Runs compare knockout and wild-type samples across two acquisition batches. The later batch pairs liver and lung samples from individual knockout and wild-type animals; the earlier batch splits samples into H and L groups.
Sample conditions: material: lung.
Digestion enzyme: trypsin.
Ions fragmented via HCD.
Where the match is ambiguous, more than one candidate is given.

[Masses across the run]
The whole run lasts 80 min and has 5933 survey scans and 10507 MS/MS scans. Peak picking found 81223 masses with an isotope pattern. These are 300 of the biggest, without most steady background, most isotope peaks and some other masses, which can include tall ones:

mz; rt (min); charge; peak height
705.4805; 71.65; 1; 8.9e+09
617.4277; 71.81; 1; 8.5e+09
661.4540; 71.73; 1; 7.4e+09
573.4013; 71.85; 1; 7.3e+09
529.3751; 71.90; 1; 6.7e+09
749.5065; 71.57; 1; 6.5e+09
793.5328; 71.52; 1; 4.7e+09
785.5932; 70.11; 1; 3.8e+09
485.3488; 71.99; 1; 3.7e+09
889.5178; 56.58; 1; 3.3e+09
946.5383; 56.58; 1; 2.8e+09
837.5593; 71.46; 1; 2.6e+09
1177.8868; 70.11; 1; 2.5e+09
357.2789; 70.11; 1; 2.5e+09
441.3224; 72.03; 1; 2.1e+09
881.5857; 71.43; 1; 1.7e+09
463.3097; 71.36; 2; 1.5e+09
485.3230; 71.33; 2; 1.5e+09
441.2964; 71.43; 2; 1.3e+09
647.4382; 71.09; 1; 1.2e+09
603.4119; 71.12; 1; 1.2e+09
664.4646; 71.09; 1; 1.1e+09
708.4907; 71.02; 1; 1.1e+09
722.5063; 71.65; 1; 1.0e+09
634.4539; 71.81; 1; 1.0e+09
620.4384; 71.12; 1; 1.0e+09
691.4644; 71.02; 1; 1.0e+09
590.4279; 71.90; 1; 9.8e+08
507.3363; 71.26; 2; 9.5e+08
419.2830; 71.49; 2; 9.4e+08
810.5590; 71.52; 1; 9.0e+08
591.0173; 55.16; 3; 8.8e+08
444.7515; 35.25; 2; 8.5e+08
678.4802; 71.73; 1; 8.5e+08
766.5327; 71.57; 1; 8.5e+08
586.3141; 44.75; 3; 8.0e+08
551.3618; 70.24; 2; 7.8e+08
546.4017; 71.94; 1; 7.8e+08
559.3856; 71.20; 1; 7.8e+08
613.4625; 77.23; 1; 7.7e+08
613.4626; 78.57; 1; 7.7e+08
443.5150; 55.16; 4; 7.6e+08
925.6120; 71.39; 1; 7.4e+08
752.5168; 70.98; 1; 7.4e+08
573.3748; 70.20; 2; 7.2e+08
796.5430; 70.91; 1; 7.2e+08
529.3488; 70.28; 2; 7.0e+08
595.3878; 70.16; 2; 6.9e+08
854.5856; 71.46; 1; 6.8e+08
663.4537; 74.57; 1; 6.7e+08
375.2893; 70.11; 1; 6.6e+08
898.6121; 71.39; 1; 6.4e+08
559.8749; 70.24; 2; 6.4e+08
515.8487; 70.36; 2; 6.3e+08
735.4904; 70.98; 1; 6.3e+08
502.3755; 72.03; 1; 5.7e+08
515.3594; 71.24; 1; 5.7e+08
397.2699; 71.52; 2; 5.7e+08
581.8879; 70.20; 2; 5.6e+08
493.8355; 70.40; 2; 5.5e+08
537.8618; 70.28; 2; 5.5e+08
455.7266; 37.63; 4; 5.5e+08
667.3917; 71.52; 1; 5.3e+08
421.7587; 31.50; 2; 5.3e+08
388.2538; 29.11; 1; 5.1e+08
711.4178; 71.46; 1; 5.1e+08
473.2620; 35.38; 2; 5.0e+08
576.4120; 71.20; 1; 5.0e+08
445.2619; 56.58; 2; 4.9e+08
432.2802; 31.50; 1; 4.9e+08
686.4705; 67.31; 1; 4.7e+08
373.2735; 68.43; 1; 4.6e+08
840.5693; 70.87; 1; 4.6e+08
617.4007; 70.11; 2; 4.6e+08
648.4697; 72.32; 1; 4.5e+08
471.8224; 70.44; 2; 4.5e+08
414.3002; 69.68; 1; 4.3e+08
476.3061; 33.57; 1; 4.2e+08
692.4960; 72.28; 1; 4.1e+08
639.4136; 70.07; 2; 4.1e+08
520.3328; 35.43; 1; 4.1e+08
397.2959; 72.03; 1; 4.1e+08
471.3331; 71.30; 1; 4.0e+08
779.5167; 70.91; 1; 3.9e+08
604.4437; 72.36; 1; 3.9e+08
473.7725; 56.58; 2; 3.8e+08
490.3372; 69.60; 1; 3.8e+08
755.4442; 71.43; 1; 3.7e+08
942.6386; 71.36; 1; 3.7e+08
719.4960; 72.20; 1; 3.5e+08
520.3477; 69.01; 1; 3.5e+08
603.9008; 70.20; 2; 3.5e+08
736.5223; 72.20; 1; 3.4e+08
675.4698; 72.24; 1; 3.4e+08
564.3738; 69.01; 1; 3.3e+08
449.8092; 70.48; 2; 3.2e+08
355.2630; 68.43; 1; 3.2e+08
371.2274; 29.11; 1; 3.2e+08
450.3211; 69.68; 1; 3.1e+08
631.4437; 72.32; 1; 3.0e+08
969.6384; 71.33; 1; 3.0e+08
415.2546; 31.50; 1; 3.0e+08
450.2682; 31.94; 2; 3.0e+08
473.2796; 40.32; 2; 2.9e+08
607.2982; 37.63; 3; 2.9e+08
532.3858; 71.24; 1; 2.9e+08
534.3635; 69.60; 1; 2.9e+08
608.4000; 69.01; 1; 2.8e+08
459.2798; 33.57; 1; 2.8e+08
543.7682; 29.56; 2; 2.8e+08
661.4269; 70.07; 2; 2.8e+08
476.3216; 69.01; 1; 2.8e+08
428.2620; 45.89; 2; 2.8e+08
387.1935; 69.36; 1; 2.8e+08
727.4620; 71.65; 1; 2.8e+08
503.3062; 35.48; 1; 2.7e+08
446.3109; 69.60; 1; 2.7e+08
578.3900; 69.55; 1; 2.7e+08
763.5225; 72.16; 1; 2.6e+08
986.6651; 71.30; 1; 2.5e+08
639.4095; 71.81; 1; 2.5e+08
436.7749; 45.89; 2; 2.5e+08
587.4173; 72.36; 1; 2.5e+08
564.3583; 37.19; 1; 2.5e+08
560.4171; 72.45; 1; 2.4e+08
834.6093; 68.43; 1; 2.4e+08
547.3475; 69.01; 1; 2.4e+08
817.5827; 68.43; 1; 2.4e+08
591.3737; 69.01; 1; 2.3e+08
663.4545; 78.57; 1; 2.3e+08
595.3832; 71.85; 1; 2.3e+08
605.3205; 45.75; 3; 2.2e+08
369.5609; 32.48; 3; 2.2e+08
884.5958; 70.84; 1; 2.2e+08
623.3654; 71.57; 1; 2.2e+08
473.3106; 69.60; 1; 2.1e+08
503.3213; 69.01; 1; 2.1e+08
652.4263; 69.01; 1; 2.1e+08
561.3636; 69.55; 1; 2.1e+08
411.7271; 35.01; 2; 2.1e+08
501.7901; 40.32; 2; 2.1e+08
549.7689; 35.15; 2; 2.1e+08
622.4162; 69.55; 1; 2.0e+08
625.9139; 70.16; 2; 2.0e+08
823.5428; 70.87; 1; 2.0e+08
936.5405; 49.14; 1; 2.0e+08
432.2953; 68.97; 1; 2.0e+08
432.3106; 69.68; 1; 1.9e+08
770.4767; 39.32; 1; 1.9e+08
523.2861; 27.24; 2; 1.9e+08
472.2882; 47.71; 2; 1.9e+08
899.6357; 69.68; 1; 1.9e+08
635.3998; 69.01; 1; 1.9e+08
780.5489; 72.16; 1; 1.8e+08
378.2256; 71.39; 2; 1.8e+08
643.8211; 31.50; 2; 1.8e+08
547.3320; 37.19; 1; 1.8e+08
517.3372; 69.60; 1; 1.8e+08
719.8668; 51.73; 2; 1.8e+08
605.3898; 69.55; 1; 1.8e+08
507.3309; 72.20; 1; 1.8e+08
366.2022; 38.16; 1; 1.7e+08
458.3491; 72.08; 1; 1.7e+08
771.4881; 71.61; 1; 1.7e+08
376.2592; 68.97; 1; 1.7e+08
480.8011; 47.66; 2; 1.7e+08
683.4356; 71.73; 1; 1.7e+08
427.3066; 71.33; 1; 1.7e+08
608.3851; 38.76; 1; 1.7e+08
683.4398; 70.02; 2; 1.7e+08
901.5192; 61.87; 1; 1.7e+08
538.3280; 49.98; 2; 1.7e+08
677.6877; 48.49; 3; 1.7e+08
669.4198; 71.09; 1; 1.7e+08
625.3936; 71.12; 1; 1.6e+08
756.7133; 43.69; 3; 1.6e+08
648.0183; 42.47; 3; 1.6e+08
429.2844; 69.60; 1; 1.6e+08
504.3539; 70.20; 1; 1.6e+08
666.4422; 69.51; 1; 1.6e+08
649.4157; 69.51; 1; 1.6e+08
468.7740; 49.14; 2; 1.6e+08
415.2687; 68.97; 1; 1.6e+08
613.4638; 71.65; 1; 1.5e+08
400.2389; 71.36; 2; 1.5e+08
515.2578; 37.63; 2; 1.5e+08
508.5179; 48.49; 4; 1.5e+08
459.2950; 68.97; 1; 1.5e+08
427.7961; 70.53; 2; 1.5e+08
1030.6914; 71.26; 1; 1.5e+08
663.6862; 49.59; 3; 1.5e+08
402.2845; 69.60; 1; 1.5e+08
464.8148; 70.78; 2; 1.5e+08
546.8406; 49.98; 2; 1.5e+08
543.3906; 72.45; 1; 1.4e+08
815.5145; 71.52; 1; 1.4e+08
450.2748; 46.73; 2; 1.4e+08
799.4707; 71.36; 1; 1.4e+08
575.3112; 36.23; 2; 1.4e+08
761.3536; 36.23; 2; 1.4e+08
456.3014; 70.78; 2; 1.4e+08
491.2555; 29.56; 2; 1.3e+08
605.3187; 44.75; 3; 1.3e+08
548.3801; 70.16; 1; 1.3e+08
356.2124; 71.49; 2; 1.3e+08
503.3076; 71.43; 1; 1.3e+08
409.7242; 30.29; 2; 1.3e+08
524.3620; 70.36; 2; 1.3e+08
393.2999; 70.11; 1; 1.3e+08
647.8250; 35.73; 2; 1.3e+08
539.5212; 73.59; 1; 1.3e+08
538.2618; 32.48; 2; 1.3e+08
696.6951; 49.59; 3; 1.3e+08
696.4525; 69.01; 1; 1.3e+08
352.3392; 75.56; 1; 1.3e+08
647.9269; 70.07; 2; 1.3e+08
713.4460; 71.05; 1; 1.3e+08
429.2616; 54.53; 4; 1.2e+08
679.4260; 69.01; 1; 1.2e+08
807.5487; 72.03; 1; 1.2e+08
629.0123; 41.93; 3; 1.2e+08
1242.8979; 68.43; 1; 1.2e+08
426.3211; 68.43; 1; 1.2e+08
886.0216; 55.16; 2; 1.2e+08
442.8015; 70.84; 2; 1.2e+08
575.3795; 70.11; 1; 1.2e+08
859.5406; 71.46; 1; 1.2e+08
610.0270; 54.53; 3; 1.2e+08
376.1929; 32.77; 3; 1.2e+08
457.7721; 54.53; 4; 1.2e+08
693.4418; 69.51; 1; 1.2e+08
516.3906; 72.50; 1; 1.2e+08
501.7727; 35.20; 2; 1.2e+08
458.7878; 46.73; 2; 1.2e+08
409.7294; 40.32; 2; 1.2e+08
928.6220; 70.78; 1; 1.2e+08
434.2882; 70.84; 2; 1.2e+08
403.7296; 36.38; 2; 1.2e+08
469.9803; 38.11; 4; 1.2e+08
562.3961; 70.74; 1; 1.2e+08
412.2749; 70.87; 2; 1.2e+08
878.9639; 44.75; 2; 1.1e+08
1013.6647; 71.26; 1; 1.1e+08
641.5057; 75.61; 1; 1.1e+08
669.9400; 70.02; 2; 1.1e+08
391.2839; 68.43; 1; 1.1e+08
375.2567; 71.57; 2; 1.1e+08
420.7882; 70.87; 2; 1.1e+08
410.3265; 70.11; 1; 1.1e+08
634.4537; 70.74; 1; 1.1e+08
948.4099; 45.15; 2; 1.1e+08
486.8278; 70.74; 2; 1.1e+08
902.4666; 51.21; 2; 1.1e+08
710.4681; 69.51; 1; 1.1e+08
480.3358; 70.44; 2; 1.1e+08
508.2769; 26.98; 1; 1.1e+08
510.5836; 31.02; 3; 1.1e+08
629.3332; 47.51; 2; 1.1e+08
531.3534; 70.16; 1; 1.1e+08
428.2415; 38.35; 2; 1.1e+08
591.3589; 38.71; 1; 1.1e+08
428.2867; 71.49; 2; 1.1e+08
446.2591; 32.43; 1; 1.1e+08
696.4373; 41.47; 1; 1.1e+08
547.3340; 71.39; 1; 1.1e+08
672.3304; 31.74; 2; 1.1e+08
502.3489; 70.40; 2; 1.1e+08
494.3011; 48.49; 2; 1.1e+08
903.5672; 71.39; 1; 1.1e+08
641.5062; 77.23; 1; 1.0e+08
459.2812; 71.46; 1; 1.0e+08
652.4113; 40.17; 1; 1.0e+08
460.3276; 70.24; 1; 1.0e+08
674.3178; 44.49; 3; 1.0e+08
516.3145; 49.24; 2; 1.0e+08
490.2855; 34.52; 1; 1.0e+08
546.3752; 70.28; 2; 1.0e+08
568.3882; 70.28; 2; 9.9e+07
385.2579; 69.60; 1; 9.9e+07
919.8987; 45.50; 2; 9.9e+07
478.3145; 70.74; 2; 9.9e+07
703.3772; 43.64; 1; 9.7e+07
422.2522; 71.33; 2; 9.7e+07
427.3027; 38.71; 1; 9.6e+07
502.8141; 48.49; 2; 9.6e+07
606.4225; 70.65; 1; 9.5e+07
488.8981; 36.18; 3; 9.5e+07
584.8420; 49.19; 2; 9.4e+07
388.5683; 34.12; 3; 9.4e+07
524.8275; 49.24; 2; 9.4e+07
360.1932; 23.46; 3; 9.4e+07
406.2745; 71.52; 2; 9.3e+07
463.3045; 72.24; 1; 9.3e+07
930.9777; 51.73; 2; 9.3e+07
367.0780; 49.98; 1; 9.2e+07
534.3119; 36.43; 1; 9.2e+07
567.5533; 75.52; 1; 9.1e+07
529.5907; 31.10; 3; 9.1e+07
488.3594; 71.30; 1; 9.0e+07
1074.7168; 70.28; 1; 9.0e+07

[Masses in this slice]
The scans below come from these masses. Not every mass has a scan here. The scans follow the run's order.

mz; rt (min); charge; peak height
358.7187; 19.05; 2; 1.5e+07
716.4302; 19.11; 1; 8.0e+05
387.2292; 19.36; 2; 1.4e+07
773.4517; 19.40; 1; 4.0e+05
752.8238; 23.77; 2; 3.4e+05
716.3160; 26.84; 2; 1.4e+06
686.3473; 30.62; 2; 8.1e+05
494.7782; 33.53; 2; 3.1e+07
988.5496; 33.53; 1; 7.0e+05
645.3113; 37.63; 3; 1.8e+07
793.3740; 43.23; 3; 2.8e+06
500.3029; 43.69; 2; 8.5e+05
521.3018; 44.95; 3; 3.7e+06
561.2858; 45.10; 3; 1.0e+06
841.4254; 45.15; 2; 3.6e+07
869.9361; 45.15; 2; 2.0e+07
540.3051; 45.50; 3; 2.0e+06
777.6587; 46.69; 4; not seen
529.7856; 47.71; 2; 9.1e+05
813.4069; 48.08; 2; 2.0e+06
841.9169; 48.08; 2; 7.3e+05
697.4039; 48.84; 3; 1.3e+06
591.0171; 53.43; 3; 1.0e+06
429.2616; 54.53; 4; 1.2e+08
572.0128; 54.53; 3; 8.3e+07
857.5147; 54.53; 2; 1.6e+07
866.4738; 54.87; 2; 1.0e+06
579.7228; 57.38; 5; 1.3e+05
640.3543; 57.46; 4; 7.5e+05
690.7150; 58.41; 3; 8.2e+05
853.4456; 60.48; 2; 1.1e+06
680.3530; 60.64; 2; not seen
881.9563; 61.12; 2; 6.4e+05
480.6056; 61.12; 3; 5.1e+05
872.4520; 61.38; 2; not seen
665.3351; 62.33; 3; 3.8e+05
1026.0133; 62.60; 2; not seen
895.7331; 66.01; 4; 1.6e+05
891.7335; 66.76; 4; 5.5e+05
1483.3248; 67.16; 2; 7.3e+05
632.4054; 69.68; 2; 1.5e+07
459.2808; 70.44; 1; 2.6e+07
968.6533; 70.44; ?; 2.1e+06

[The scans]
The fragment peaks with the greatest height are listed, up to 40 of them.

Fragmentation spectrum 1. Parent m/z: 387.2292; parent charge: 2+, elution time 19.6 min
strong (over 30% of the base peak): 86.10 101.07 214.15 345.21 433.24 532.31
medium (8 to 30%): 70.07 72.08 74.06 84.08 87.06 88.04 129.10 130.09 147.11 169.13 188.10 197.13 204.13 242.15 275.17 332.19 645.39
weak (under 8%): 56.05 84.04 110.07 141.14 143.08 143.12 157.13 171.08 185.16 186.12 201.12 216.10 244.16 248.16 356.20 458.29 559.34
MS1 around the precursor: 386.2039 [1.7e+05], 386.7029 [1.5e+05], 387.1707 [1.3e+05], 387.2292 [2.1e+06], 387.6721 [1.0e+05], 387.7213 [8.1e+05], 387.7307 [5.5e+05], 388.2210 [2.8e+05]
Ranked matches:
1. [+57.0215]-ALVTGAGK: 0.85
Ion assignments: y1 (147.11), y2 (204.13), y3 (275.17), y4 (332.19), y5 (433.24), y6 (532.31), y7 (645.39), b2 (242.15), y1-H2O (129.10), y1-NH3 (130.09), y2-H2O (186.12), a1 (101.07), a2 (214.15), internal VT (201.12), Imm-V (72.08), Imm-T (74.06), Imm-K-NH3 (84.08), Imm-L/I (86.10)

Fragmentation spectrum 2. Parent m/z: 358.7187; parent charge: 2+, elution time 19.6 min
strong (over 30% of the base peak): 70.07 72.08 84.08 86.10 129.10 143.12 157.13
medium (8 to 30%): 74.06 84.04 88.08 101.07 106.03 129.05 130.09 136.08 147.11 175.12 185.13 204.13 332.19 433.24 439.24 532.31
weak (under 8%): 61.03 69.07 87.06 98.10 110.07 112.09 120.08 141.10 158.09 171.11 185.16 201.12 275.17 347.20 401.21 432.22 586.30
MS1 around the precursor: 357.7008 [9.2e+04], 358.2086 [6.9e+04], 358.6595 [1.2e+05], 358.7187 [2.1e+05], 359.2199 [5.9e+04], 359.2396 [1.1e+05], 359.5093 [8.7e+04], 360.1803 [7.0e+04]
Against scan 1, the neutral mass is about 57.02 Da lighter. Shared peaks include that scan's y1, y2, y3, y4, y5 and y6. Shifted by that mass: scan 1's b2 to 185.13.
Ranked matches:
1. ALVTGAGK: 0.99
Ion assignments: y1 (147.11), y2 (204.13), y3 (275.17), y4 (332.19), y5 (433.24), y6 (532.31), b2 (185.13), y1-H2O (129.10), y1-NH3 (130.09), a2 (157.13), internal VT (201.12), Imm-V (72.08), Imm-T (74.06), Imm-K-NH3 (84.08), Imm-L/I (86.10)

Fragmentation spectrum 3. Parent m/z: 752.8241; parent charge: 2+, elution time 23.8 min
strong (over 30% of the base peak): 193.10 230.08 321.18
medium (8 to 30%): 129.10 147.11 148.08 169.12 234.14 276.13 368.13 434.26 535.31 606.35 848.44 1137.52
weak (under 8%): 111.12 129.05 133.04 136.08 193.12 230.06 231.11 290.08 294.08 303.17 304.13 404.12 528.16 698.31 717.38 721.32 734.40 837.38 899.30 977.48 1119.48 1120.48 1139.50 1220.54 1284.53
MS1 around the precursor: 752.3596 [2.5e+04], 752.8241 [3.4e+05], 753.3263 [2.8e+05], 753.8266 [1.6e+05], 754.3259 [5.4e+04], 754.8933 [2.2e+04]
Ranked matches:
1. [+57.0215]-YM[+15.9949]C[+57.0215]ENQATISSK: 0.85
Ion assignments: y1 (147.11), y2 (234.14), y3 (321.18), y4 (434.26), y5 (535.31), y6 (606.35), y7 (734.40), y8 (848.44), y9 (977.48), y10 (1137.52), b2 (368.13), b3 (528.16), b6 (899.30), y1-H2O (129.10), y3-H2O (303.17), y7-NH3 (717.38), b2-CH4SO (304.13), a1 (193.10), internal C[+57.0215]E (290.08), internal C[+57.0215]EN (404.12), Imm-C(cam) (133.04), Imm-Y (136.08)

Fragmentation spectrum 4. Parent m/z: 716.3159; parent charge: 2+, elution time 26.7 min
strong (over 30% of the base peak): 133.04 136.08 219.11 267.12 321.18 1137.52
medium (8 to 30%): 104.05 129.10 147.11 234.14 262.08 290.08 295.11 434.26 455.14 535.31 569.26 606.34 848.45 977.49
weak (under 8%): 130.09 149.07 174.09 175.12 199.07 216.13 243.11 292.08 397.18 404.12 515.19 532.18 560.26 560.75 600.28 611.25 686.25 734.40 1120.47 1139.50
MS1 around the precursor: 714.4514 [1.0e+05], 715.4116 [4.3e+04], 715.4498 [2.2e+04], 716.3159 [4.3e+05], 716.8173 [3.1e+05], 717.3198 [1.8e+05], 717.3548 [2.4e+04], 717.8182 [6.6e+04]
Relative to scan 3, the neutral mass is about 73.02 Da lighter. The peaks in common include scan 3's y3, y4, y5, y6, y7, y8, y9 and y10. Shifted by that mass: that scan's b2 to 295.11, b3 to 455.14.
Ranked matches:
1. YMC[+57.0215]ENQATISSK: 0.99
Ion assignments: y1 (147.11), y2 (234.14), y3 (321.18), y4 (434.26), y5 (535.31), y6 (606.34), y7 (734.40), y8 (848.45), y9 (977.49), y10 (1137.52), y10²⁺ (569.26), b2 (295.11), b3 (455.14), y1-H2O (129.10), y1-NH3 (130.09), y2-H2O (216.13), y10-H2O²⁺ (560.26), y10-NH3²⁺ (560.75), a2 (267.12), internal NQ (243.11), internal C[+57.0215]E-CO (262.08), internal C[+57.0215]E (290.08), internal MC[+57.0215] (292.08), internal C[+57.0215]EN (404.12), internal C[+57.0215]ENQ (532.18), Imm-M (104.05), Imm-C(cam) (133.04), Imm-Y (136.08)

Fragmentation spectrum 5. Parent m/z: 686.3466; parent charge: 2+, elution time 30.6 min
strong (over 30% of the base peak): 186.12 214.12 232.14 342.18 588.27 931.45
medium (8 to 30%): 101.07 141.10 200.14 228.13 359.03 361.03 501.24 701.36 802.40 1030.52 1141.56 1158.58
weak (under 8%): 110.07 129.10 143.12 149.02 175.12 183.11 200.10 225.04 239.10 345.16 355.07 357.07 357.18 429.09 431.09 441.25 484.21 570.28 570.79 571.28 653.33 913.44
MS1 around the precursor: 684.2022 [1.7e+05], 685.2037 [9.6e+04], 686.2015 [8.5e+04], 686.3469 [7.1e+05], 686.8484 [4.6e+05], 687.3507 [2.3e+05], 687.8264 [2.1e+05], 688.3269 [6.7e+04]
Ranked matches:
1. [+57.0215]-GVQVETISPGDGR: 0.70
Ion assignments: y1 (175.12), y2 (232.14), y5 (501.24), y6 (588.27), y7 (701.36), y8 (802.40), y9 (931.45), y10 (1030.52), y11 (1158.58), b2 (214.12), b3 (342.18), b5 (570.28), y5-NH3 (484.21), y9-H2O (913.44), y11-NH3 (1141.56), y11-H2O²⁺ (570.79), y11-NH3²⁺ (571.28), b6-H2O (653.33), a2 (186.12), internal VQ-CO (200.14), internal VQ (228.13), internal QVE (357.18), Imm-Q (101.07)

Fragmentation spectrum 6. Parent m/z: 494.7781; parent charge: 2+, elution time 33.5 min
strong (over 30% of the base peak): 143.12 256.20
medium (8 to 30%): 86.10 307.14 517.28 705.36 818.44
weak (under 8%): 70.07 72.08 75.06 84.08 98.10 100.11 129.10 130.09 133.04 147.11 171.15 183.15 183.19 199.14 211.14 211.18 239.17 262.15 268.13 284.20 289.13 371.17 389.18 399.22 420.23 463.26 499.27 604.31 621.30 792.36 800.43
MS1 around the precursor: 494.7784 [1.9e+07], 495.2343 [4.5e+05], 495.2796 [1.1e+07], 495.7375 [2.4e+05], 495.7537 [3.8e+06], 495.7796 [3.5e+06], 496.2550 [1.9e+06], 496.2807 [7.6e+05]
Ranked matches:
1. [+57.0215]-ILTSPLC[+57.0215]K: 0.90
Ion assignments: y1 (147.11), y2 (307.14), y3 (420.23), y4 (517.28), y5 (604.31), y6 (705.36), y7 (818.44), b2 (284.20), y1-H2O (129.10), y1-NH3 (130.09), y2-H2O (289.13), y4-H2O (499.27), y7-H2O (800.43), a1 (143.12), a2 (256.20), internal PL-CO (183.15), internal PL (211.14), internal PLC[+57.0215] (371.17), internal LTSP (399.22), Imm-P (70.07), Imm-K-NH3 (84.08), Imm-L/I (86.10), Imm-C(cam) (133.04)

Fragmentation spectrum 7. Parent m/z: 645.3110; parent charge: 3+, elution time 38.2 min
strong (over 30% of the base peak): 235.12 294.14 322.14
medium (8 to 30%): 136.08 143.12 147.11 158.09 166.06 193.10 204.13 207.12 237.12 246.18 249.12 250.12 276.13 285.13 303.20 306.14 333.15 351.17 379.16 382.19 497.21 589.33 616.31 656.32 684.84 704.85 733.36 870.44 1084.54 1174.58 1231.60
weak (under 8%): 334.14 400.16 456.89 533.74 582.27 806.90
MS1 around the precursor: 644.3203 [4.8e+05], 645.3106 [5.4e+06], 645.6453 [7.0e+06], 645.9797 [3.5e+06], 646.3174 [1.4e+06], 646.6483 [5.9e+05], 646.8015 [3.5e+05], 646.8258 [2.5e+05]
Ranked matches:
1. [+57.0215]-TYFPHFDVSHGSAQVKG: 0.65
Ion assignments: y2 (204.13), y3 (303.20), y6 (589.33), y9 (870.44), y11 (1084.54), y12 (1231.60), y12²⁺ (616.31), y13²⁺ (684.84), y14²⁺ (733.36), y15²⁺ (806.90), b2 (322.14), a2 (294.14), internal PH-CO (207.12), internal PH (235.12), internal HF (285.13), internal FPH (382.19), internal HFD (400.16), internal PHFD (497.21), Imm-Y (136.08)

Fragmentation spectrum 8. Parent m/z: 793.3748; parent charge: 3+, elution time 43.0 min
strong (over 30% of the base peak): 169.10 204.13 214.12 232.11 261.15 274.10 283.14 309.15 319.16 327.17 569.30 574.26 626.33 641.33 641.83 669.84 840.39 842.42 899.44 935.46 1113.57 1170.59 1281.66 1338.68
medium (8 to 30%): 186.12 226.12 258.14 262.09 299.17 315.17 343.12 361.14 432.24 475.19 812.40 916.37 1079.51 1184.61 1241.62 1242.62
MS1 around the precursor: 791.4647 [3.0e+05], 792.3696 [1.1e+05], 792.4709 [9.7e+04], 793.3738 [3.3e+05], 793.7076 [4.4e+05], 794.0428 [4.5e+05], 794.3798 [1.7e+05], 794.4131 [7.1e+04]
Ranked matches:
1. [+57.0215]-VGTC[+57.0215]VSEGSYPAGTLSWHLDGK: 0.70
Ion assignments: y2 (204.13), y3 (319.16), y4 (432.24), y5 (569.30), y7 (842.42), y10 (1113.57), y11 (1184.61), y12 (1281.66), y12²⁺ (641.33), b2 (214.12), b3 (315.17), b4 (475.19), b5 (574.26), b9-H2O (916.37), a2 (186.12), internal PAG (226.12), internal SEG (274.10), internal PAGT (327.17), internal SEGS (361.14), y12²⁺ M+1 (641.83)

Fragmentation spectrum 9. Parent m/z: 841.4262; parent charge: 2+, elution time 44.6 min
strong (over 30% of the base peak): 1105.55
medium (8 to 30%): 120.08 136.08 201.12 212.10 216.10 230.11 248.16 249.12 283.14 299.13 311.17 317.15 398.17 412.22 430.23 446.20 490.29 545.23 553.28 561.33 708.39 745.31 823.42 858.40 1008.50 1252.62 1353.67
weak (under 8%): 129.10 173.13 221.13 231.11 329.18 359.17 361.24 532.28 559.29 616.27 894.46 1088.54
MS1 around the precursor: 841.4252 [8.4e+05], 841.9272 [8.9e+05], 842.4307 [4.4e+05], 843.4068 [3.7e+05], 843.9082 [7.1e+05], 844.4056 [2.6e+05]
Ranked matches:
1. LSQTFPNADFAEITK: 0.99
Ion assignments: y2 (248.16), y3 (361.24), y4 (490.29), y5 (561.33), y6 (708.39), y7 (823.42), y8 (894.46), y9 (1008.50), y10 (1105.55), y10²⁺ (553.28), y11 (1252.62), y12 (1353.67), b2 (201.12), b3 (329.18), b4 (430.23), y1-H2O (129.10), b3-H2O (311.17), b5-H2O (559.29), a2 (173.13), internal PN (212.10), internal SQ (216.10), internal TF-CO (221.13), internal QT (230.11), internal TF-H2O (231.11), internal TF (249.12), internal PNA (283.14), internal SQT-H2O (299.13), internal SQT (317.15), internal FPN (359.17), internal PNAD (398.17), internal PNADF (545.23), internal PNADFA (616.27), Imm-F (120.08)

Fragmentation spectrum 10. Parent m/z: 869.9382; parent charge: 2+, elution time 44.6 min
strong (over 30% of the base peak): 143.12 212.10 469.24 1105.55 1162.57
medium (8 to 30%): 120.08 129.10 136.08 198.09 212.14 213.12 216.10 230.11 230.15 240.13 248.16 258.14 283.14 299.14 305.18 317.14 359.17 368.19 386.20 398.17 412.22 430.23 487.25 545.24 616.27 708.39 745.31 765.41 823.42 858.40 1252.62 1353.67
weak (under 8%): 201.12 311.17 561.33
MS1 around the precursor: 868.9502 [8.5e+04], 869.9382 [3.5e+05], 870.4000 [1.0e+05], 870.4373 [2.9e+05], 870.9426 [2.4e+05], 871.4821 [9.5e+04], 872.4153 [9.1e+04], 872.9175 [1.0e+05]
Relative to scan 9, the neutral mass is about 57.02 Da heavier. Recurring here: scan 9's y2, y5, y6, y7, y10, y11 and y12. Moved by the same mass: that scan's b2 to 258.14, b3 to 386.20, b4 to 487.25.
Ranked matches:
1. [+57.0215]-LSQTFPNADFAEITK: 0.70
Ion assignments: y2 (248.16), y5 (561.33), y6 (708.39), y7 (823.42), y7²⁺ (412.22), y10 (1105.55), y11 (1252.62), y12 (1353.67), b2 (258.14), b3 (386.20), b4 (487.25), y1-H2O (129.10), b2-H2O (240.13), b3-H2O (368.19), b4-H2O (469.24), a1 (143.12), a2 (230.15), internal SQ-H2O (198.09), internal PN (212.10), internal SQ (216.10), internal QT (230.11), internal PNA (283.14), internal SQT-H2O (299.14), internal SQT (317.14), internal FPN (359.17), internal PNAD (398.17), internal PNADF (545.24), internal PNADFA (616.27), Imm-F (120.08)

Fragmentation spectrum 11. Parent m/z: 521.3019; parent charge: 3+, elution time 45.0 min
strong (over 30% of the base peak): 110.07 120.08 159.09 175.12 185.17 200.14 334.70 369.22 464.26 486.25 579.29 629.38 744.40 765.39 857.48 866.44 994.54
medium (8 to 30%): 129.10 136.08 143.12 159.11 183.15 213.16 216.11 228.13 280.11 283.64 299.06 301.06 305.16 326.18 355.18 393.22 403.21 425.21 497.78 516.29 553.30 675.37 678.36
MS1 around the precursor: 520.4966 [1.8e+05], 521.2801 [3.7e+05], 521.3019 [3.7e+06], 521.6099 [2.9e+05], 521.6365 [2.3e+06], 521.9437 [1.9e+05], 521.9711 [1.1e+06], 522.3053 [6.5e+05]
Ranked matches:
1. LVNLQHLDLLNNR: 0.90
Ion assignments: y1 (175.12), y3 (403.21), y4 (516.29), y5 (629.38), y6 (744.40), y7 (857.48), y8 (994.54), y8²⁺ (497.78), y11²⁺ (675.37), b2 (213.16), y9-NH3²⁺ (553.30), a2 (185.17), Imm-H (110.07)

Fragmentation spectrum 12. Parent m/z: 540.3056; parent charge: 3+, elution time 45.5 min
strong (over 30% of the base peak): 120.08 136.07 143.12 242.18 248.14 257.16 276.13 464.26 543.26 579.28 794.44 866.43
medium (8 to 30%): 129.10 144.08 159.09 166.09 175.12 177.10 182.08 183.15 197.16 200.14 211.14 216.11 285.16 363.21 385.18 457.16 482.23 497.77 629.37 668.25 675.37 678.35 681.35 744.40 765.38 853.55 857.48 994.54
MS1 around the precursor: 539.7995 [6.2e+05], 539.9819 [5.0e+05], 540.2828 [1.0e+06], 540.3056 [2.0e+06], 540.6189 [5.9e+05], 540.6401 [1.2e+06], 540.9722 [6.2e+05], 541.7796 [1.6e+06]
Compared with scan 11, the neutral mass is about 57.01 Da heavier. The peaks in common include that scan's y1, y5, y6, y7, y8, y8²⁺ and y11²⁺.
Ranked matches:
1. [+57.0215]-LVNLQHLDLLNNR: 0.70
Ion assignments: y1 (175.12), y5 (629.37), y6 (744.40), y7 (857.48), y8 (994.54), y8²⁺ (497.77), y11²⁺ (675.37), a1 (143.12), a2 (242.18)

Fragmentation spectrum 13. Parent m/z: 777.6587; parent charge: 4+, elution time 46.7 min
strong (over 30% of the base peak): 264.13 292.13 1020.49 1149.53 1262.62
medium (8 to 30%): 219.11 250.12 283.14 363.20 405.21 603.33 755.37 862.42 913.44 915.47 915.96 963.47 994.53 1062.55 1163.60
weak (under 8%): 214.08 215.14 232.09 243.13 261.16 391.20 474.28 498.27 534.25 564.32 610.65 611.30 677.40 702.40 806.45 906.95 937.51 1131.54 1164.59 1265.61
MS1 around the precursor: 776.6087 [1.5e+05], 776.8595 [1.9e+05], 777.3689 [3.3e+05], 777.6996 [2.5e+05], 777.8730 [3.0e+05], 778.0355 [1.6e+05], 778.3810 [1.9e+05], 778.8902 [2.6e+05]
Ranked matches: not identified

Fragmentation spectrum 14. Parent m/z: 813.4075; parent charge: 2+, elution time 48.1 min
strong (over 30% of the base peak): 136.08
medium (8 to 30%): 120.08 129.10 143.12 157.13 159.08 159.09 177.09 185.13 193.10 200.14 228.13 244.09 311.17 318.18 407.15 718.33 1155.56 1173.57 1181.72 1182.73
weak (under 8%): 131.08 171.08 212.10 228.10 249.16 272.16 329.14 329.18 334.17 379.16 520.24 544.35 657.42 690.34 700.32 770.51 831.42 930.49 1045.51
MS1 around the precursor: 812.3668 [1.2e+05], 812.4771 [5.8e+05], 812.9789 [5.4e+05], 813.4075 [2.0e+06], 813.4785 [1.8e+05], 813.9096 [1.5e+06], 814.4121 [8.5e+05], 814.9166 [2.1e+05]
Ranked matches:
1. SASTSGGGILVDAGYLAS: 0.90
Ion assignments: y2 (177.09), b2 (159.08), b9 (718.33), b10 (831.42), b11 (930.49), b12 (1045.51), b14 (1173.57), y3-H2O (272.16), b3-H2O (228.10), b4-H2O (329.14), b9-H2O (700.32), b14-H2O (1155.56), a2 (131.08), a9 (690.34), internal LA-CO (157.13), internal LA (185.13), internal GGI (228.13), internal DAG (244.09), internal GYL (334.17), internal DAGY (407.15), Imm-Y (136.08)

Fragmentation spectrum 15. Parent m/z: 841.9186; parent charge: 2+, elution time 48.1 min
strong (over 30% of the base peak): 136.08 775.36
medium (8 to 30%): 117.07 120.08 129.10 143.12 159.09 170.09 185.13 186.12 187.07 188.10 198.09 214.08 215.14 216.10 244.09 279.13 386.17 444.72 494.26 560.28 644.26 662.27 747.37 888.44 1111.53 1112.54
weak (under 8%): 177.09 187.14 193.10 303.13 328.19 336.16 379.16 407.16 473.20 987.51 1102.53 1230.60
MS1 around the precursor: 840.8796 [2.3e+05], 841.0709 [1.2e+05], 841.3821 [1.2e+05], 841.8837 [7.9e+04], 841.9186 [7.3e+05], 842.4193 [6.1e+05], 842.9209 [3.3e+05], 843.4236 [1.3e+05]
Against scan 14, this peptide measures about 57.02 Da heavier. Recurring here: scan 14's y2. Shifted by that mass: that scan's b2 to 216.10, b9 to 775.36, b10 to 888.44, b11 to 987.51, b12 to 1102.53.
Ranked matches:
1. [+57.0215]-SASTSGGGILVDAGYLAS: 0.65
Ion assignments: y2 (177.09), b2 (216.10), b3 (303.13), b8 (662.27), b9 (775.36), b10 (888.44), b11 (987.51), b12 (1102.53), b14 (1230.60), b2-H2O (198.09), b4-H2O (386.17), b5-H2O (473.20), b8-H2O (644.26), a1 (117.07), a2 (188.10), a9 (747.37), internal LA (185.13), internal DA (187.07), internal DAG (244.09), internal LVD (328.19), internal DAGY (407.16), Imm-Y (136.08)

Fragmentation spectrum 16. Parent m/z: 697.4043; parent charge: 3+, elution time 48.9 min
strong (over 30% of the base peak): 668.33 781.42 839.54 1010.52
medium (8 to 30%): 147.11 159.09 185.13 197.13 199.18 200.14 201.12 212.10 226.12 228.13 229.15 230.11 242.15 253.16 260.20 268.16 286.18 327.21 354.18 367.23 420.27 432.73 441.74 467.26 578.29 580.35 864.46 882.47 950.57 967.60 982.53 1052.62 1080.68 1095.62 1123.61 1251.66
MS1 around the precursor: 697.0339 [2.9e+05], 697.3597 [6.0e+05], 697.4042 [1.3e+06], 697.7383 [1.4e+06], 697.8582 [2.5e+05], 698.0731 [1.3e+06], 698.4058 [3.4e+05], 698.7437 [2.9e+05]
Ranked matches:
1. [+57.0215]-LRPEDITQIQPQQLLLK: 0.70
Ion assignments: y1 (147.11), y2 (260.20), y7 (839.54), y7²⁺ (420.27), y8 (967.60), y9 (1080.68), b2 (327.21), b5 (668.33), b6 (781.42), b7 (882.47), b7²⁺ (441.74), b8 (1010.52), b9 (1123.61), b10 (1251.66), y8-NH3 (950.57), b7-H2O (864.46), b7-H2O²⁺ (432.73), a8 (982.53), a9 (1095.62), internal TQ-H2O (212.10), internal QP (226.12), internal TQ (230.11), internal QI (242.15), internal QPQ (354.18), internal QIQP (467.26), internal PQQLL (580.35)

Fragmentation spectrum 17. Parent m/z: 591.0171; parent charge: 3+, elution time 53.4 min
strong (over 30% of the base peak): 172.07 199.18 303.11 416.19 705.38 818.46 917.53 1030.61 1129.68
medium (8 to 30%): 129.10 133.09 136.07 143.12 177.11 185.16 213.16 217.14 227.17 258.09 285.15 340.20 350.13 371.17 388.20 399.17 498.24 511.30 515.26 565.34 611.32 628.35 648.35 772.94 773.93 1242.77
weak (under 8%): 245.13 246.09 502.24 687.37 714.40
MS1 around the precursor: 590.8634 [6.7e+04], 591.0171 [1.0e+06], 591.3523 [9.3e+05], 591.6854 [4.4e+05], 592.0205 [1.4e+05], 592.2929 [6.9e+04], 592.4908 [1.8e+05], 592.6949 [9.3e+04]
Ranked matches:
1. LLGNMIVIVLGHH[+57.0215]LGK: 0.65
2. LLGNMIVIVLGH[+57.0215]HLGK: 0.05
Ion assignments (best match): y4 (511.30), y5 (648.35), y6 (705.38), y7 (818.46), y8 (917.53), y9 (1030.61), y10 (1129.68), y10²⁺ (565.34), y11 (1242.77), y14²⁺ (772.94), b2 (227.17), y1-H2O (129.10), a2 (199.18), internal GN (172.07), internal IV-CO (185.16), internal IV (213.16), internal MI-CO (217.14), internal MI (245.13), internal NM (246.09), internal LGN (285.15), internal GNM (303.11), internal LGNM (416.19)

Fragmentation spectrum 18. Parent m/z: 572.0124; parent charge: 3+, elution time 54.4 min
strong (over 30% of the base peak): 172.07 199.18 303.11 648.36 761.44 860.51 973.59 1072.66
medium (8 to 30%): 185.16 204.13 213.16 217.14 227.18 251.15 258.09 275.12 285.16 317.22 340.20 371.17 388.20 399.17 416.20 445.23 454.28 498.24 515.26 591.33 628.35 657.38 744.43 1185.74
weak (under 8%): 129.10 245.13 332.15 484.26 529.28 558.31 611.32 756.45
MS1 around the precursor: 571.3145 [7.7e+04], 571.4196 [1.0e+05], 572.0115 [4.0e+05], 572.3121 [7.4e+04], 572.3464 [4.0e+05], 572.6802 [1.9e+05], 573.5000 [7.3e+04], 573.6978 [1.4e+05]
Ranked matches:
1. LLGNMIVIVLGHHLGK: 0.99
Ion assignments: y2 (204.13), y3 (317.22), y4 (454.28), y5 (591.33), y6 (648.36), y7 (761.44), y8 (860.51), y9 (973.59), y10 (1072.66), y11 (1185.74), y14²⁺ (744.43), b2 (227.18), b5 (529.28), y1-H2O (129.10), a2 (199.18), internal GN (172.07), internal IV-CO (185.16), internal IV (213.16), internal MI-CO (217.14), internal MI (245.13), internal HL (251.15), internal LGN (285.16), internal GNM (303.11), internal GHH (332.15), internal LGNM (416.20), internal LGHH (445.23)

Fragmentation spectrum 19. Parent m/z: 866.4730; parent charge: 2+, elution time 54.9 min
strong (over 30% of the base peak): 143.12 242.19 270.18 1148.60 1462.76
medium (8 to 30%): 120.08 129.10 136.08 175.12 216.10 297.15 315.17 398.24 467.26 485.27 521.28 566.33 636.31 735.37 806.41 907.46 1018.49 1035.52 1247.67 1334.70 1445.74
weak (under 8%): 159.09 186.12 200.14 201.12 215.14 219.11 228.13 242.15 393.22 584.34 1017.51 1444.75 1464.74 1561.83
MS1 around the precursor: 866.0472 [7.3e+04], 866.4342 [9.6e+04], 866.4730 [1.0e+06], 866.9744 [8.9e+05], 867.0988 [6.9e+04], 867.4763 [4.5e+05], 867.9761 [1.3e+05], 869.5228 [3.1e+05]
Ranked matches:
1. [+57.0215]-IVQSVIQTAVDQFAR: 0.80
Ion assignments: y1 (175.12), y3 (393.22), y4 (521.28), y5 (636.31), y6 (735.37), y7 (806.41), y8 (907.46), y9 (1035.52), y10 (1148.60), y11 (1247.67), y12 (1334.70), y13 (1462.76), y14 (1561.83), b2 (270.18), b3 (398.24), b4 (485.27), b5 (584.34), y9-H2O (1017.51), y9-NH3 (1018.49), y13-H2O (1444.75), y13-NH3 (1445.74), b4-H2O (467.26), b5-H2O (566.33), a1 (143.12), a2 (242.19), internal VQ-CO (200.14), internal QS (216.10), internal FA (219.11), internal VQ (228.13), internal IQ (242.15), internal VQS-H2O (297.15), internal VQS (315.17), Imm-F (120.08)

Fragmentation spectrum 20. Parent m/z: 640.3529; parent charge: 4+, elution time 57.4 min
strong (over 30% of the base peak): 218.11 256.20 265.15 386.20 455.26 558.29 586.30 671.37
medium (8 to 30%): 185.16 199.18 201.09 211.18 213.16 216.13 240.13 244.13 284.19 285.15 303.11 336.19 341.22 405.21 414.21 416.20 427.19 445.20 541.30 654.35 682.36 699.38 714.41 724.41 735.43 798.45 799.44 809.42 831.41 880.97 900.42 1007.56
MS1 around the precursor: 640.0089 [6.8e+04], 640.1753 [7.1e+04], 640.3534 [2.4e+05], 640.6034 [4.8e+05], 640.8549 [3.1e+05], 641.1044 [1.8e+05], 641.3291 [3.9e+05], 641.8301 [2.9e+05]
Ranked matches: no reliable match

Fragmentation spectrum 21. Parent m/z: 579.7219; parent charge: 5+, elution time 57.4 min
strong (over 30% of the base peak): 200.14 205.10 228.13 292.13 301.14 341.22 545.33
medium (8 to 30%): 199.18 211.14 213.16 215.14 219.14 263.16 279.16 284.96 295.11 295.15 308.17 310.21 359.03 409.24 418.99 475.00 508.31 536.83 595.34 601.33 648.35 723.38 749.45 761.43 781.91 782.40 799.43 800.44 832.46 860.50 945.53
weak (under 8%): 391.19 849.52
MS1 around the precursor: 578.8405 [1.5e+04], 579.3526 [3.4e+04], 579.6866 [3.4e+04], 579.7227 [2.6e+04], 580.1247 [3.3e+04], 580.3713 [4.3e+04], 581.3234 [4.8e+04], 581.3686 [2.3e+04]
Ranked matches:
1. [+57.0215]-LHVDPENFRLLGNM[+15.9949]IVIVLGHHLGK: 0.20
2. LH[+57.0215]VDPENFRLLGNM[+15.9949]IVIVLGHHLGK: 0.15
Ion assignments (best match): y6 (648.35), y7 (761.43), y8 (860.50), y10²⁺ (536.83), b2 (308.17), b13²⁺ (781.91)

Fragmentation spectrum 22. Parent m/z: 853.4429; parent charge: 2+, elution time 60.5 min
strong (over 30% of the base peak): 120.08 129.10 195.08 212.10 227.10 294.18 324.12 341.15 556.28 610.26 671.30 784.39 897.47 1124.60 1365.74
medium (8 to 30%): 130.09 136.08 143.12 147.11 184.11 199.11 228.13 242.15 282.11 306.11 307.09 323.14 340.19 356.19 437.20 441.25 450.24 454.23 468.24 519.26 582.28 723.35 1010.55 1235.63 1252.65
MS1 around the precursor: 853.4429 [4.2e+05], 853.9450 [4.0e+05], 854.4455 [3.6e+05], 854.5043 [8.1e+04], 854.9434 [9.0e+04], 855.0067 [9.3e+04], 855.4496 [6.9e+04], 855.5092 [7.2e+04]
Ranked matches:
1. NPELQNLLLDDFFK: 0.99
Ion assignments: y1 (147.11), y2 (294.18), y3 (441.25), y4 (556.28), y5 (671.30), y6 (784.39), y7 (897.47), y8 (1010.55), y9 (1124.60), y10 (1252.65), y11 (1365.74), b2 (212.10), b3 (341.15), b4 (454.23), b5 (582.28), y1-H2O (129.10), y1-NH3 (130.09), y10-NH3 (1235.63), b2-NH3 (195.08), b3-H2O (323.14), b3-NH3 (324.12), b4-NH3 (437.20), a2 (184.11), internal PE-CO (199.11), internal PE (227.10), internal NL (228.13), internal LQ (242.15), internal PEL (340.19), internal LQN (356.19), internal PELQ (468.24), Imm-F (120.08)

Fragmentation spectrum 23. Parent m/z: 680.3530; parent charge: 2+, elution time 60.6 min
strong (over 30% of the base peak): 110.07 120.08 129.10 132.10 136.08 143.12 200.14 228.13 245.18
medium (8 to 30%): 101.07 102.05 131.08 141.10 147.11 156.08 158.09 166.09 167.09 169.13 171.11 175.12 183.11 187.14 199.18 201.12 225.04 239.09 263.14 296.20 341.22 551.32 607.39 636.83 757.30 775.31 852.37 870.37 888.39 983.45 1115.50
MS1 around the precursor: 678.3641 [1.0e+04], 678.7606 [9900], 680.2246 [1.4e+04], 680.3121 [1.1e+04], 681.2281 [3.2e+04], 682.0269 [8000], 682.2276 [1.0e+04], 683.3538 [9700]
Ranked matches:
1. GLGTDEDSILNLL: 0.99
Ion assignments: y1 (132.10), y2 (245.18), b2 (171.11), b3 (228.13), b8 (775.31), b9 (888.39), y3-H2O (341.22), b8-H2O (757.30), b9-H2O (870.37), a2 (143.12), a3 (200.14), Imm-E (102.05)

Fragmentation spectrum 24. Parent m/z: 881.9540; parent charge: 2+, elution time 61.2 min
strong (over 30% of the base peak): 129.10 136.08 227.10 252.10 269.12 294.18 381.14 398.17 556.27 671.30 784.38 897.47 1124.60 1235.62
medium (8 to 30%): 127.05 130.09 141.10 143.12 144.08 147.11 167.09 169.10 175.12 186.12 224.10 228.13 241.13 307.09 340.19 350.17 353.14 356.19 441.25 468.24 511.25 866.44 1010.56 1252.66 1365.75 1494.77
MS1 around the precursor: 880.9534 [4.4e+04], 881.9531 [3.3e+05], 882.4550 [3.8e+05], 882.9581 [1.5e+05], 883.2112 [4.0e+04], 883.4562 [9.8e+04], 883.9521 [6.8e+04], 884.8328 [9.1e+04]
Ranked matches:
1. [+57.0215]-NPELQNLLLDDFFK: 0.30
Ion assignments: y1 (147.11), y2 (294.18), y3 (441.25), y4 (556.27), y5 (671.30), y6 (784.38), y7 (897.47), y8 (1010.56), y9 (1124.60), y10 (1252.66), y11 (1365.75), y12 (1494.77), b2 (269.12), b3 (398.17), b4 (511.25), b7 (866.44), y1-H2O (129.10), y1-NH3 (130.09), y10-NH3 (1235.62), b2-NH3 (252.10), b3-NH3 (381.14), a1 (144.08), a2 (241.13), internal PE (227.10), internal NL (228.13), internal PEL (340.19), internal LQN (356.19), internal PELQ (468.24)

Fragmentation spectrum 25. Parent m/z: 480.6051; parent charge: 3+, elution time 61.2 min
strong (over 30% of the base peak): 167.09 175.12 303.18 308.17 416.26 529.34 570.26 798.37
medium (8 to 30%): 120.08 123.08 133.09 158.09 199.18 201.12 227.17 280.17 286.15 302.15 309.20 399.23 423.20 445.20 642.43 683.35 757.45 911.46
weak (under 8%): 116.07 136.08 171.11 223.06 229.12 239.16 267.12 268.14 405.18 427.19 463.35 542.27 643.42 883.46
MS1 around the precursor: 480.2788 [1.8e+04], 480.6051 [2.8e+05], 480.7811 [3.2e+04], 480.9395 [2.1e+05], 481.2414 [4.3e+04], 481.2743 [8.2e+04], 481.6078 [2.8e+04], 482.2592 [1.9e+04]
Ranked matches:
1. H[+57.0215]LDFLDILLGAR: 0.35
2. [+57.0215]-HLDFLDILLGAR: 0.35
Ion assignments (best match): y1 (175.12), y3 (303.18), y4 (416.26), y5 (529.34), y6 (642.43), y7 (757.45), b2 (308.17), b3 (423.20), b4 (570.26), b5 (683.35), b6 (798.37), b7 (911.46), y1-NH3 (158.09), y3-NH3 (286.15), y4-NH3 (399.23), b3-H2O (405.18), a1 (167.09), a2 (280.17), a4 (542.27), a7 (883.46), internal LG (171.11), internal IL-CO (199.18), internal LD-CO (201.12), internal IL (227.17), internal LD (229.12), Imm-F (120.08)

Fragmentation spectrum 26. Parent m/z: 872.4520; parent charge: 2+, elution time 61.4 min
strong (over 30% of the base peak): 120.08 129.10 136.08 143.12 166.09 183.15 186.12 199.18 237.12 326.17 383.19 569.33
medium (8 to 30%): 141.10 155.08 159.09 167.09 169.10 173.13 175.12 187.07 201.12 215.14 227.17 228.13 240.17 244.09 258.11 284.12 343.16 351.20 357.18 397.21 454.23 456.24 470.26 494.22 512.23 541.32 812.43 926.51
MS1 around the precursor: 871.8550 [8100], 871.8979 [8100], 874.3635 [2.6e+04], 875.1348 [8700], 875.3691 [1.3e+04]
Ranked matches:
1. [+57.0215]-LALDYGIKFMETSAK: 0.35
2. KEERADSSRPYLHR: 0.10
Ion assignments (best match): b4 (470.26), y1-H2O (129.10), y2-NH3 (201.12), a1 (143.12), Imm-F (120.08), Imm-Y (136.08)

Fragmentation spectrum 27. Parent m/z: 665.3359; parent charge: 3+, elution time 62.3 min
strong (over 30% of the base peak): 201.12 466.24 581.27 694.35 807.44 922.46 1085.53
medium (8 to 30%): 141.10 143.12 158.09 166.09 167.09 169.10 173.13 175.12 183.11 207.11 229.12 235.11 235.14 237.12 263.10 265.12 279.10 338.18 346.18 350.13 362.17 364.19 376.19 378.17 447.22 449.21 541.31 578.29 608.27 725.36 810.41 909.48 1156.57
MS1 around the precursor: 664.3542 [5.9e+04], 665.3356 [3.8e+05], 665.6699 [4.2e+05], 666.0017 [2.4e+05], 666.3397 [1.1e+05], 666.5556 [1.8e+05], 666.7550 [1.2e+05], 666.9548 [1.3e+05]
Ranked matches:
1. VTYVDFLAYDILDQYR: 0.99
Ion assignments: y1 (175.12), y2 (338.18), y3 (466.24), y4 (581.27), y5 (694.35), y6 (807.44), y7 (922.46), y8 (1085.53), y9 (1156.57), b2 (201.12), b3 (364.19), b5 (578.29), b6 (725.36), b8 (909.48), y1-NH3 (158.09), y3-NH3 (449.21), b2-H2O (183.11), b3-H2O (346.18), a2 (173.13), internal AY-CO (207.11), internal DI (229.12), internal AY (235.11), internal TY-CO (237.12), internal DF (263.10), internal TY (265.12), internal YD (279.10), internal AYD (350.13), internal VDF (362.17), internal DFL (376.19), internal YVD (378.17), internal DFLA (447.22)

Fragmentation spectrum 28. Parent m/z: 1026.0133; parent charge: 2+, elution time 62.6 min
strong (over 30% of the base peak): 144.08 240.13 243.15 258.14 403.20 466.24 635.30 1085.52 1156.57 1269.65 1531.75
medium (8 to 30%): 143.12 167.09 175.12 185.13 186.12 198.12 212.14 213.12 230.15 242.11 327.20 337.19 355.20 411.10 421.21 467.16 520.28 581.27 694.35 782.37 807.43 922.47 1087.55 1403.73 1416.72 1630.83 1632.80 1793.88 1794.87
Relative to scan 27, this peptide measures about 57.03 Da heavier. The peaks in common include that scan's y1, y3, y4, y5, y6, y7, y8 and y9. Shifted by that mass: that scan's b2 to 258.14, b3 to 421.21, b5 to 635.30, b6 to 782.37.
Ranked matches:
1. [+57.0215]-VTYVDFLAYDILDQYR: 0.75
Ion assignments: y1 (175.12), y3 (466.24), y4 (581.27), y5 (694.35), y6 (807.43), y7 (922.47), y8 (1085.52), y9 (1156.57), y10 (1269.65), y11 (1416.72), y12 (1531.75), y13 (1630.83), y14 (1793.88), b2 (258.14), b3 (421.21), b4 (520.28), b5 (635.30), b6 (782.37), b2-H2O (240.13), b3-H2O (403.20), a2 (230.15), internal LA (185.13), y14 M+1 (1794.87)

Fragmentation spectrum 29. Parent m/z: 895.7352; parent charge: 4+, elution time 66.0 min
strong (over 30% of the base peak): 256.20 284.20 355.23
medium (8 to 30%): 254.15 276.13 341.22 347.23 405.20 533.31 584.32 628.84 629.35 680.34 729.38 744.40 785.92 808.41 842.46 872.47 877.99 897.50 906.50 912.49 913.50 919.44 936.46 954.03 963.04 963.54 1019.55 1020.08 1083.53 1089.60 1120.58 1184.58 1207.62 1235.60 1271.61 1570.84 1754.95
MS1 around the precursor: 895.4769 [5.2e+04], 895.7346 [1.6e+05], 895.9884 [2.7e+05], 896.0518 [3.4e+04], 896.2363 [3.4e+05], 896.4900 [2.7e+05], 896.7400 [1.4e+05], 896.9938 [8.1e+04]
Ranked matches:
1. [+57.0215]-IIAPPERKYSVWIGGSILASLSTFQQM[+15.9949]WISK: 0.40
Ion assignments: y3 (347.23), y4 (533.31), y5 (680.34), y6 (808.41), y7 (936.46), y8 (1083.53), y9 (1184.58), y10 (1271.61), b2 (284.20), b3 (355.23), b16²⁺ (906.50), b17²⁺ (963.04), y6-CH4SO (744.40), y7-CH4SO (872.47), y7-NH3 (919.44), y9-CH4SO (1120.58), y10-CH4SO (1207.62), b16-H2O²⁺ (897.50), b17-H2O²⁺ (954.03), b20-H2O²⁺ (1089.60), a2 (256.20), internal FQ (276.13), b17²⁺ M+1 (963.54)

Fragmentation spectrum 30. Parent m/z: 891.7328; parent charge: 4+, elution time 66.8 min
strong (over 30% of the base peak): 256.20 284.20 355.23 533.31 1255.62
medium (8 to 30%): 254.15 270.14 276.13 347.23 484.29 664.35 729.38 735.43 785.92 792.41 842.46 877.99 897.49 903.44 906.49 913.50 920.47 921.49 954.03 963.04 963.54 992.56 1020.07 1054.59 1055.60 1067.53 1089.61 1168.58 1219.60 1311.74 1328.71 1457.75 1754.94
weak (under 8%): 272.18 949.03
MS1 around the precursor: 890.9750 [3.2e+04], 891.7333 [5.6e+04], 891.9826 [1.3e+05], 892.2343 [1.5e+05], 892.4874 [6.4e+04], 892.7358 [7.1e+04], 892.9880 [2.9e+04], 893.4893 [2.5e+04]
Ranked matches:
1. [+57.0215]-IIAPPERKYSVWIGGSILASLSTFQQMWISK: 0.40
Ion assignments: y3 (347.23), y4 (533.31), y5 (664.35), y6 (792.41), y7 (920.47), y8 (1067.53), y9 (1168.58), y10 (1255.62), b2 (284.20), b3 (355.23), b11 (1311.74), b16²⁺ (906.49), b17²⁺ (963.04), y7-NH3 (903.44), b16-H2O²⁺ (897.49), b17-H2O²⁺ (954.03), b20-H2O²⁺ (1089.61), a2 (256.20), internal FQ (276.13), b17²⁺ M+1 (963.54)

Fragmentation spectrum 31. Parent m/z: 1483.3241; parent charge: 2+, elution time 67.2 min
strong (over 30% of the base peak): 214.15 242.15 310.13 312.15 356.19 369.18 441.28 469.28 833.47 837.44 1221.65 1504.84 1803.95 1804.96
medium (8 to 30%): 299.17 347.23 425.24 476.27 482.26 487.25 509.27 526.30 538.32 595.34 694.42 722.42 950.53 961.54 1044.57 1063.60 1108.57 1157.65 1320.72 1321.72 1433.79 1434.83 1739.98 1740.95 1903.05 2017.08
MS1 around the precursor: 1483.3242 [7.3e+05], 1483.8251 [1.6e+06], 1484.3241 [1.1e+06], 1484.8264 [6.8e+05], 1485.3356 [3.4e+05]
Ranked matches:
1. [+57.0215]-ALGGIGPVDLLVNNAALVIM[+15.9949]QPFLEVTK: 0.75
Ion assignments: y3 (347.23), y4 (476.27), y7 (833.47), y8 (961.54), y9 (1108.57), y10 (1221.65), y11 (1320.72), y12 (1433.79), y13 (1504.84), y16 (1803.95), y17 (1903.05), b2 (242.15), b3 (299.17), b4 (356.19), b5 (469.28), b6 (526.30), b8 (722.42), b9 (837.44), b10 (950.53), b11 (1063.60), y9-CH4SO (1044.57), y10-CH4SO (1157.65), a2 (214.15), internal PVD (312.15), internal GPVD (369.18), internal PVDL (425.24), internal PFLE (487.25), internal PVDLL (538.32), y11 M+1 (1321.72), y16 M+1 (1804.96)

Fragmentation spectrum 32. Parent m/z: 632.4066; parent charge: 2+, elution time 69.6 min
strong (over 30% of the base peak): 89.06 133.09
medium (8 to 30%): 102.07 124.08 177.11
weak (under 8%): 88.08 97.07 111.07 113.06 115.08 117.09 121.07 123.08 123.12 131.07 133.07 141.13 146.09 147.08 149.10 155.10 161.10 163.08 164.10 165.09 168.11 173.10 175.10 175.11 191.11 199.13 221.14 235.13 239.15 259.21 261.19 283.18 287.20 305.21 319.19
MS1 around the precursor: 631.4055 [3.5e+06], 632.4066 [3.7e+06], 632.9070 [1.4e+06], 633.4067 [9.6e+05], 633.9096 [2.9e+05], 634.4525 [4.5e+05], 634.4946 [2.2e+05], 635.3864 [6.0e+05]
Ranked matches: none found

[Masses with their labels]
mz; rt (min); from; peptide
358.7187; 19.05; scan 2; ALVTGAGK
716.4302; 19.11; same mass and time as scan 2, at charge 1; ALVTGAGK
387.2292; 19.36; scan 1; [+57.0215]-ALVTGAGK
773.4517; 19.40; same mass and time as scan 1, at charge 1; [+57.0215]-ALVTGAGK
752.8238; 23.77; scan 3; [+57.0215]-YM[+15.9949]C[+57.0215]ENQATISSK
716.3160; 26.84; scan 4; YMC[+57.0215]ENQATISSK
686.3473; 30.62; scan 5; [+57.0215]-GVQVETISPGDGR (uncertain)
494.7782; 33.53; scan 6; [+57.0215]-ILTSPLC[+57.0215]K
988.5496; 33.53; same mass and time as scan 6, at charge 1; [+57.0215]-ILTSPLC[+57.0215]K
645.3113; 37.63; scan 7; [+57.0215]-TYFPHFDVSHGSAQVKG (uncertain)
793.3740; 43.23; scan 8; [+57.0215]-VGTC[+57.0215]VSEGSYPAGTLSWHLDGK (uncertain)
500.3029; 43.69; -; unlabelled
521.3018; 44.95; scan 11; LVNLQHLDLLNNR
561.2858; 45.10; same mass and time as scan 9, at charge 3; LSQTFPNADFAEITK
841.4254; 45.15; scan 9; LSQTFPNADFAEITK
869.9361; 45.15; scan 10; [+57.0215]-LSQTFPNADFAEITK (uncertain)
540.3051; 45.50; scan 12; [+57.0215]-LVNLQHLDLLNNR (uncertain)
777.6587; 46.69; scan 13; unlabelled
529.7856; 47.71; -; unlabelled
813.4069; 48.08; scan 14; SASTSGGGILVDAGYLAS
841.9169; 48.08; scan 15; [+57.0215]-SASTSGGGILVDAGYLAS (uncertain)
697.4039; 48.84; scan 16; [+57.0215]-LRPEDITQIQPQQLLLK (uncertain)
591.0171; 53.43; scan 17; LLGNMIVIVLGHH[+57.0215]LGK (uncertain)
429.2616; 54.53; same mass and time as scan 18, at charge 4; LLGNMIVIVLGHHLGK
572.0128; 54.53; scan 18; LLGNMIVIVLGHHLGK
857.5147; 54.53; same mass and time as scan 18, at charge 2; LLGNMIVIVLGHHLGK
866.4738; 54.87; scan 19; [+57.0215]-IVQSVIQTAVDQFAR (uncertain)
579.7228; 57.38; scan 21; [+57.0215]-LHVDPENFRLLGNM[+15.9949]IVIVLGHHLGK (only a guess)
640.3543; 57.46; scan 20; unlabelled
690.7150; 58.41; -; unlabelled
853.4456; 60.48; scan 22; NPELQNLLLDDFFK
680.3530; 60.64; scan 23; GLGTDEDSILNLL
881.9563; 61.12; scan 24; [+57.0215]-NPELQNLLLDDFFK (only a guess)
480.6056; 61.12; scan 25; H[+57.0215]LDFLDILLGAR (only a guess)
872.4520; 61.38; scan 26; [+57.0215]-LALDYGIKFMETSAK (only a guess)
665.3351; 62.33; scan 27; VTYVDFLAYDILDQYR
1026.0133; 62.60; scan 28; [+57.0215]-VTYVDFLAYDILDQYR (uncertain)
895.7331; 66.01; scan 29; [+57.0215]-IIAPPERKYSVWIGGSILASLSTFQQM[+15.9949]WISK (only a guess)
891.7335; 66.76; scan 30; [+57.0215]-IIAPPERKYSVWIGGSILASLSTFQQMWISK (only a guess)
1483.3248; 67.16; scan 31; [+57.0215]-ALGGIGPVDLLVNNAALVIM[+15.9949]QPFLEVTK (uncertain)
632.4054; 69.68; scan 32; likely a PEG-type polymer or detergent, in a series 44.026 Da apart in neutral mass
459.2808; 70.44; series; likely a PEG-type polymer or detergent, in a series 44.026 Da apart in neutral mass
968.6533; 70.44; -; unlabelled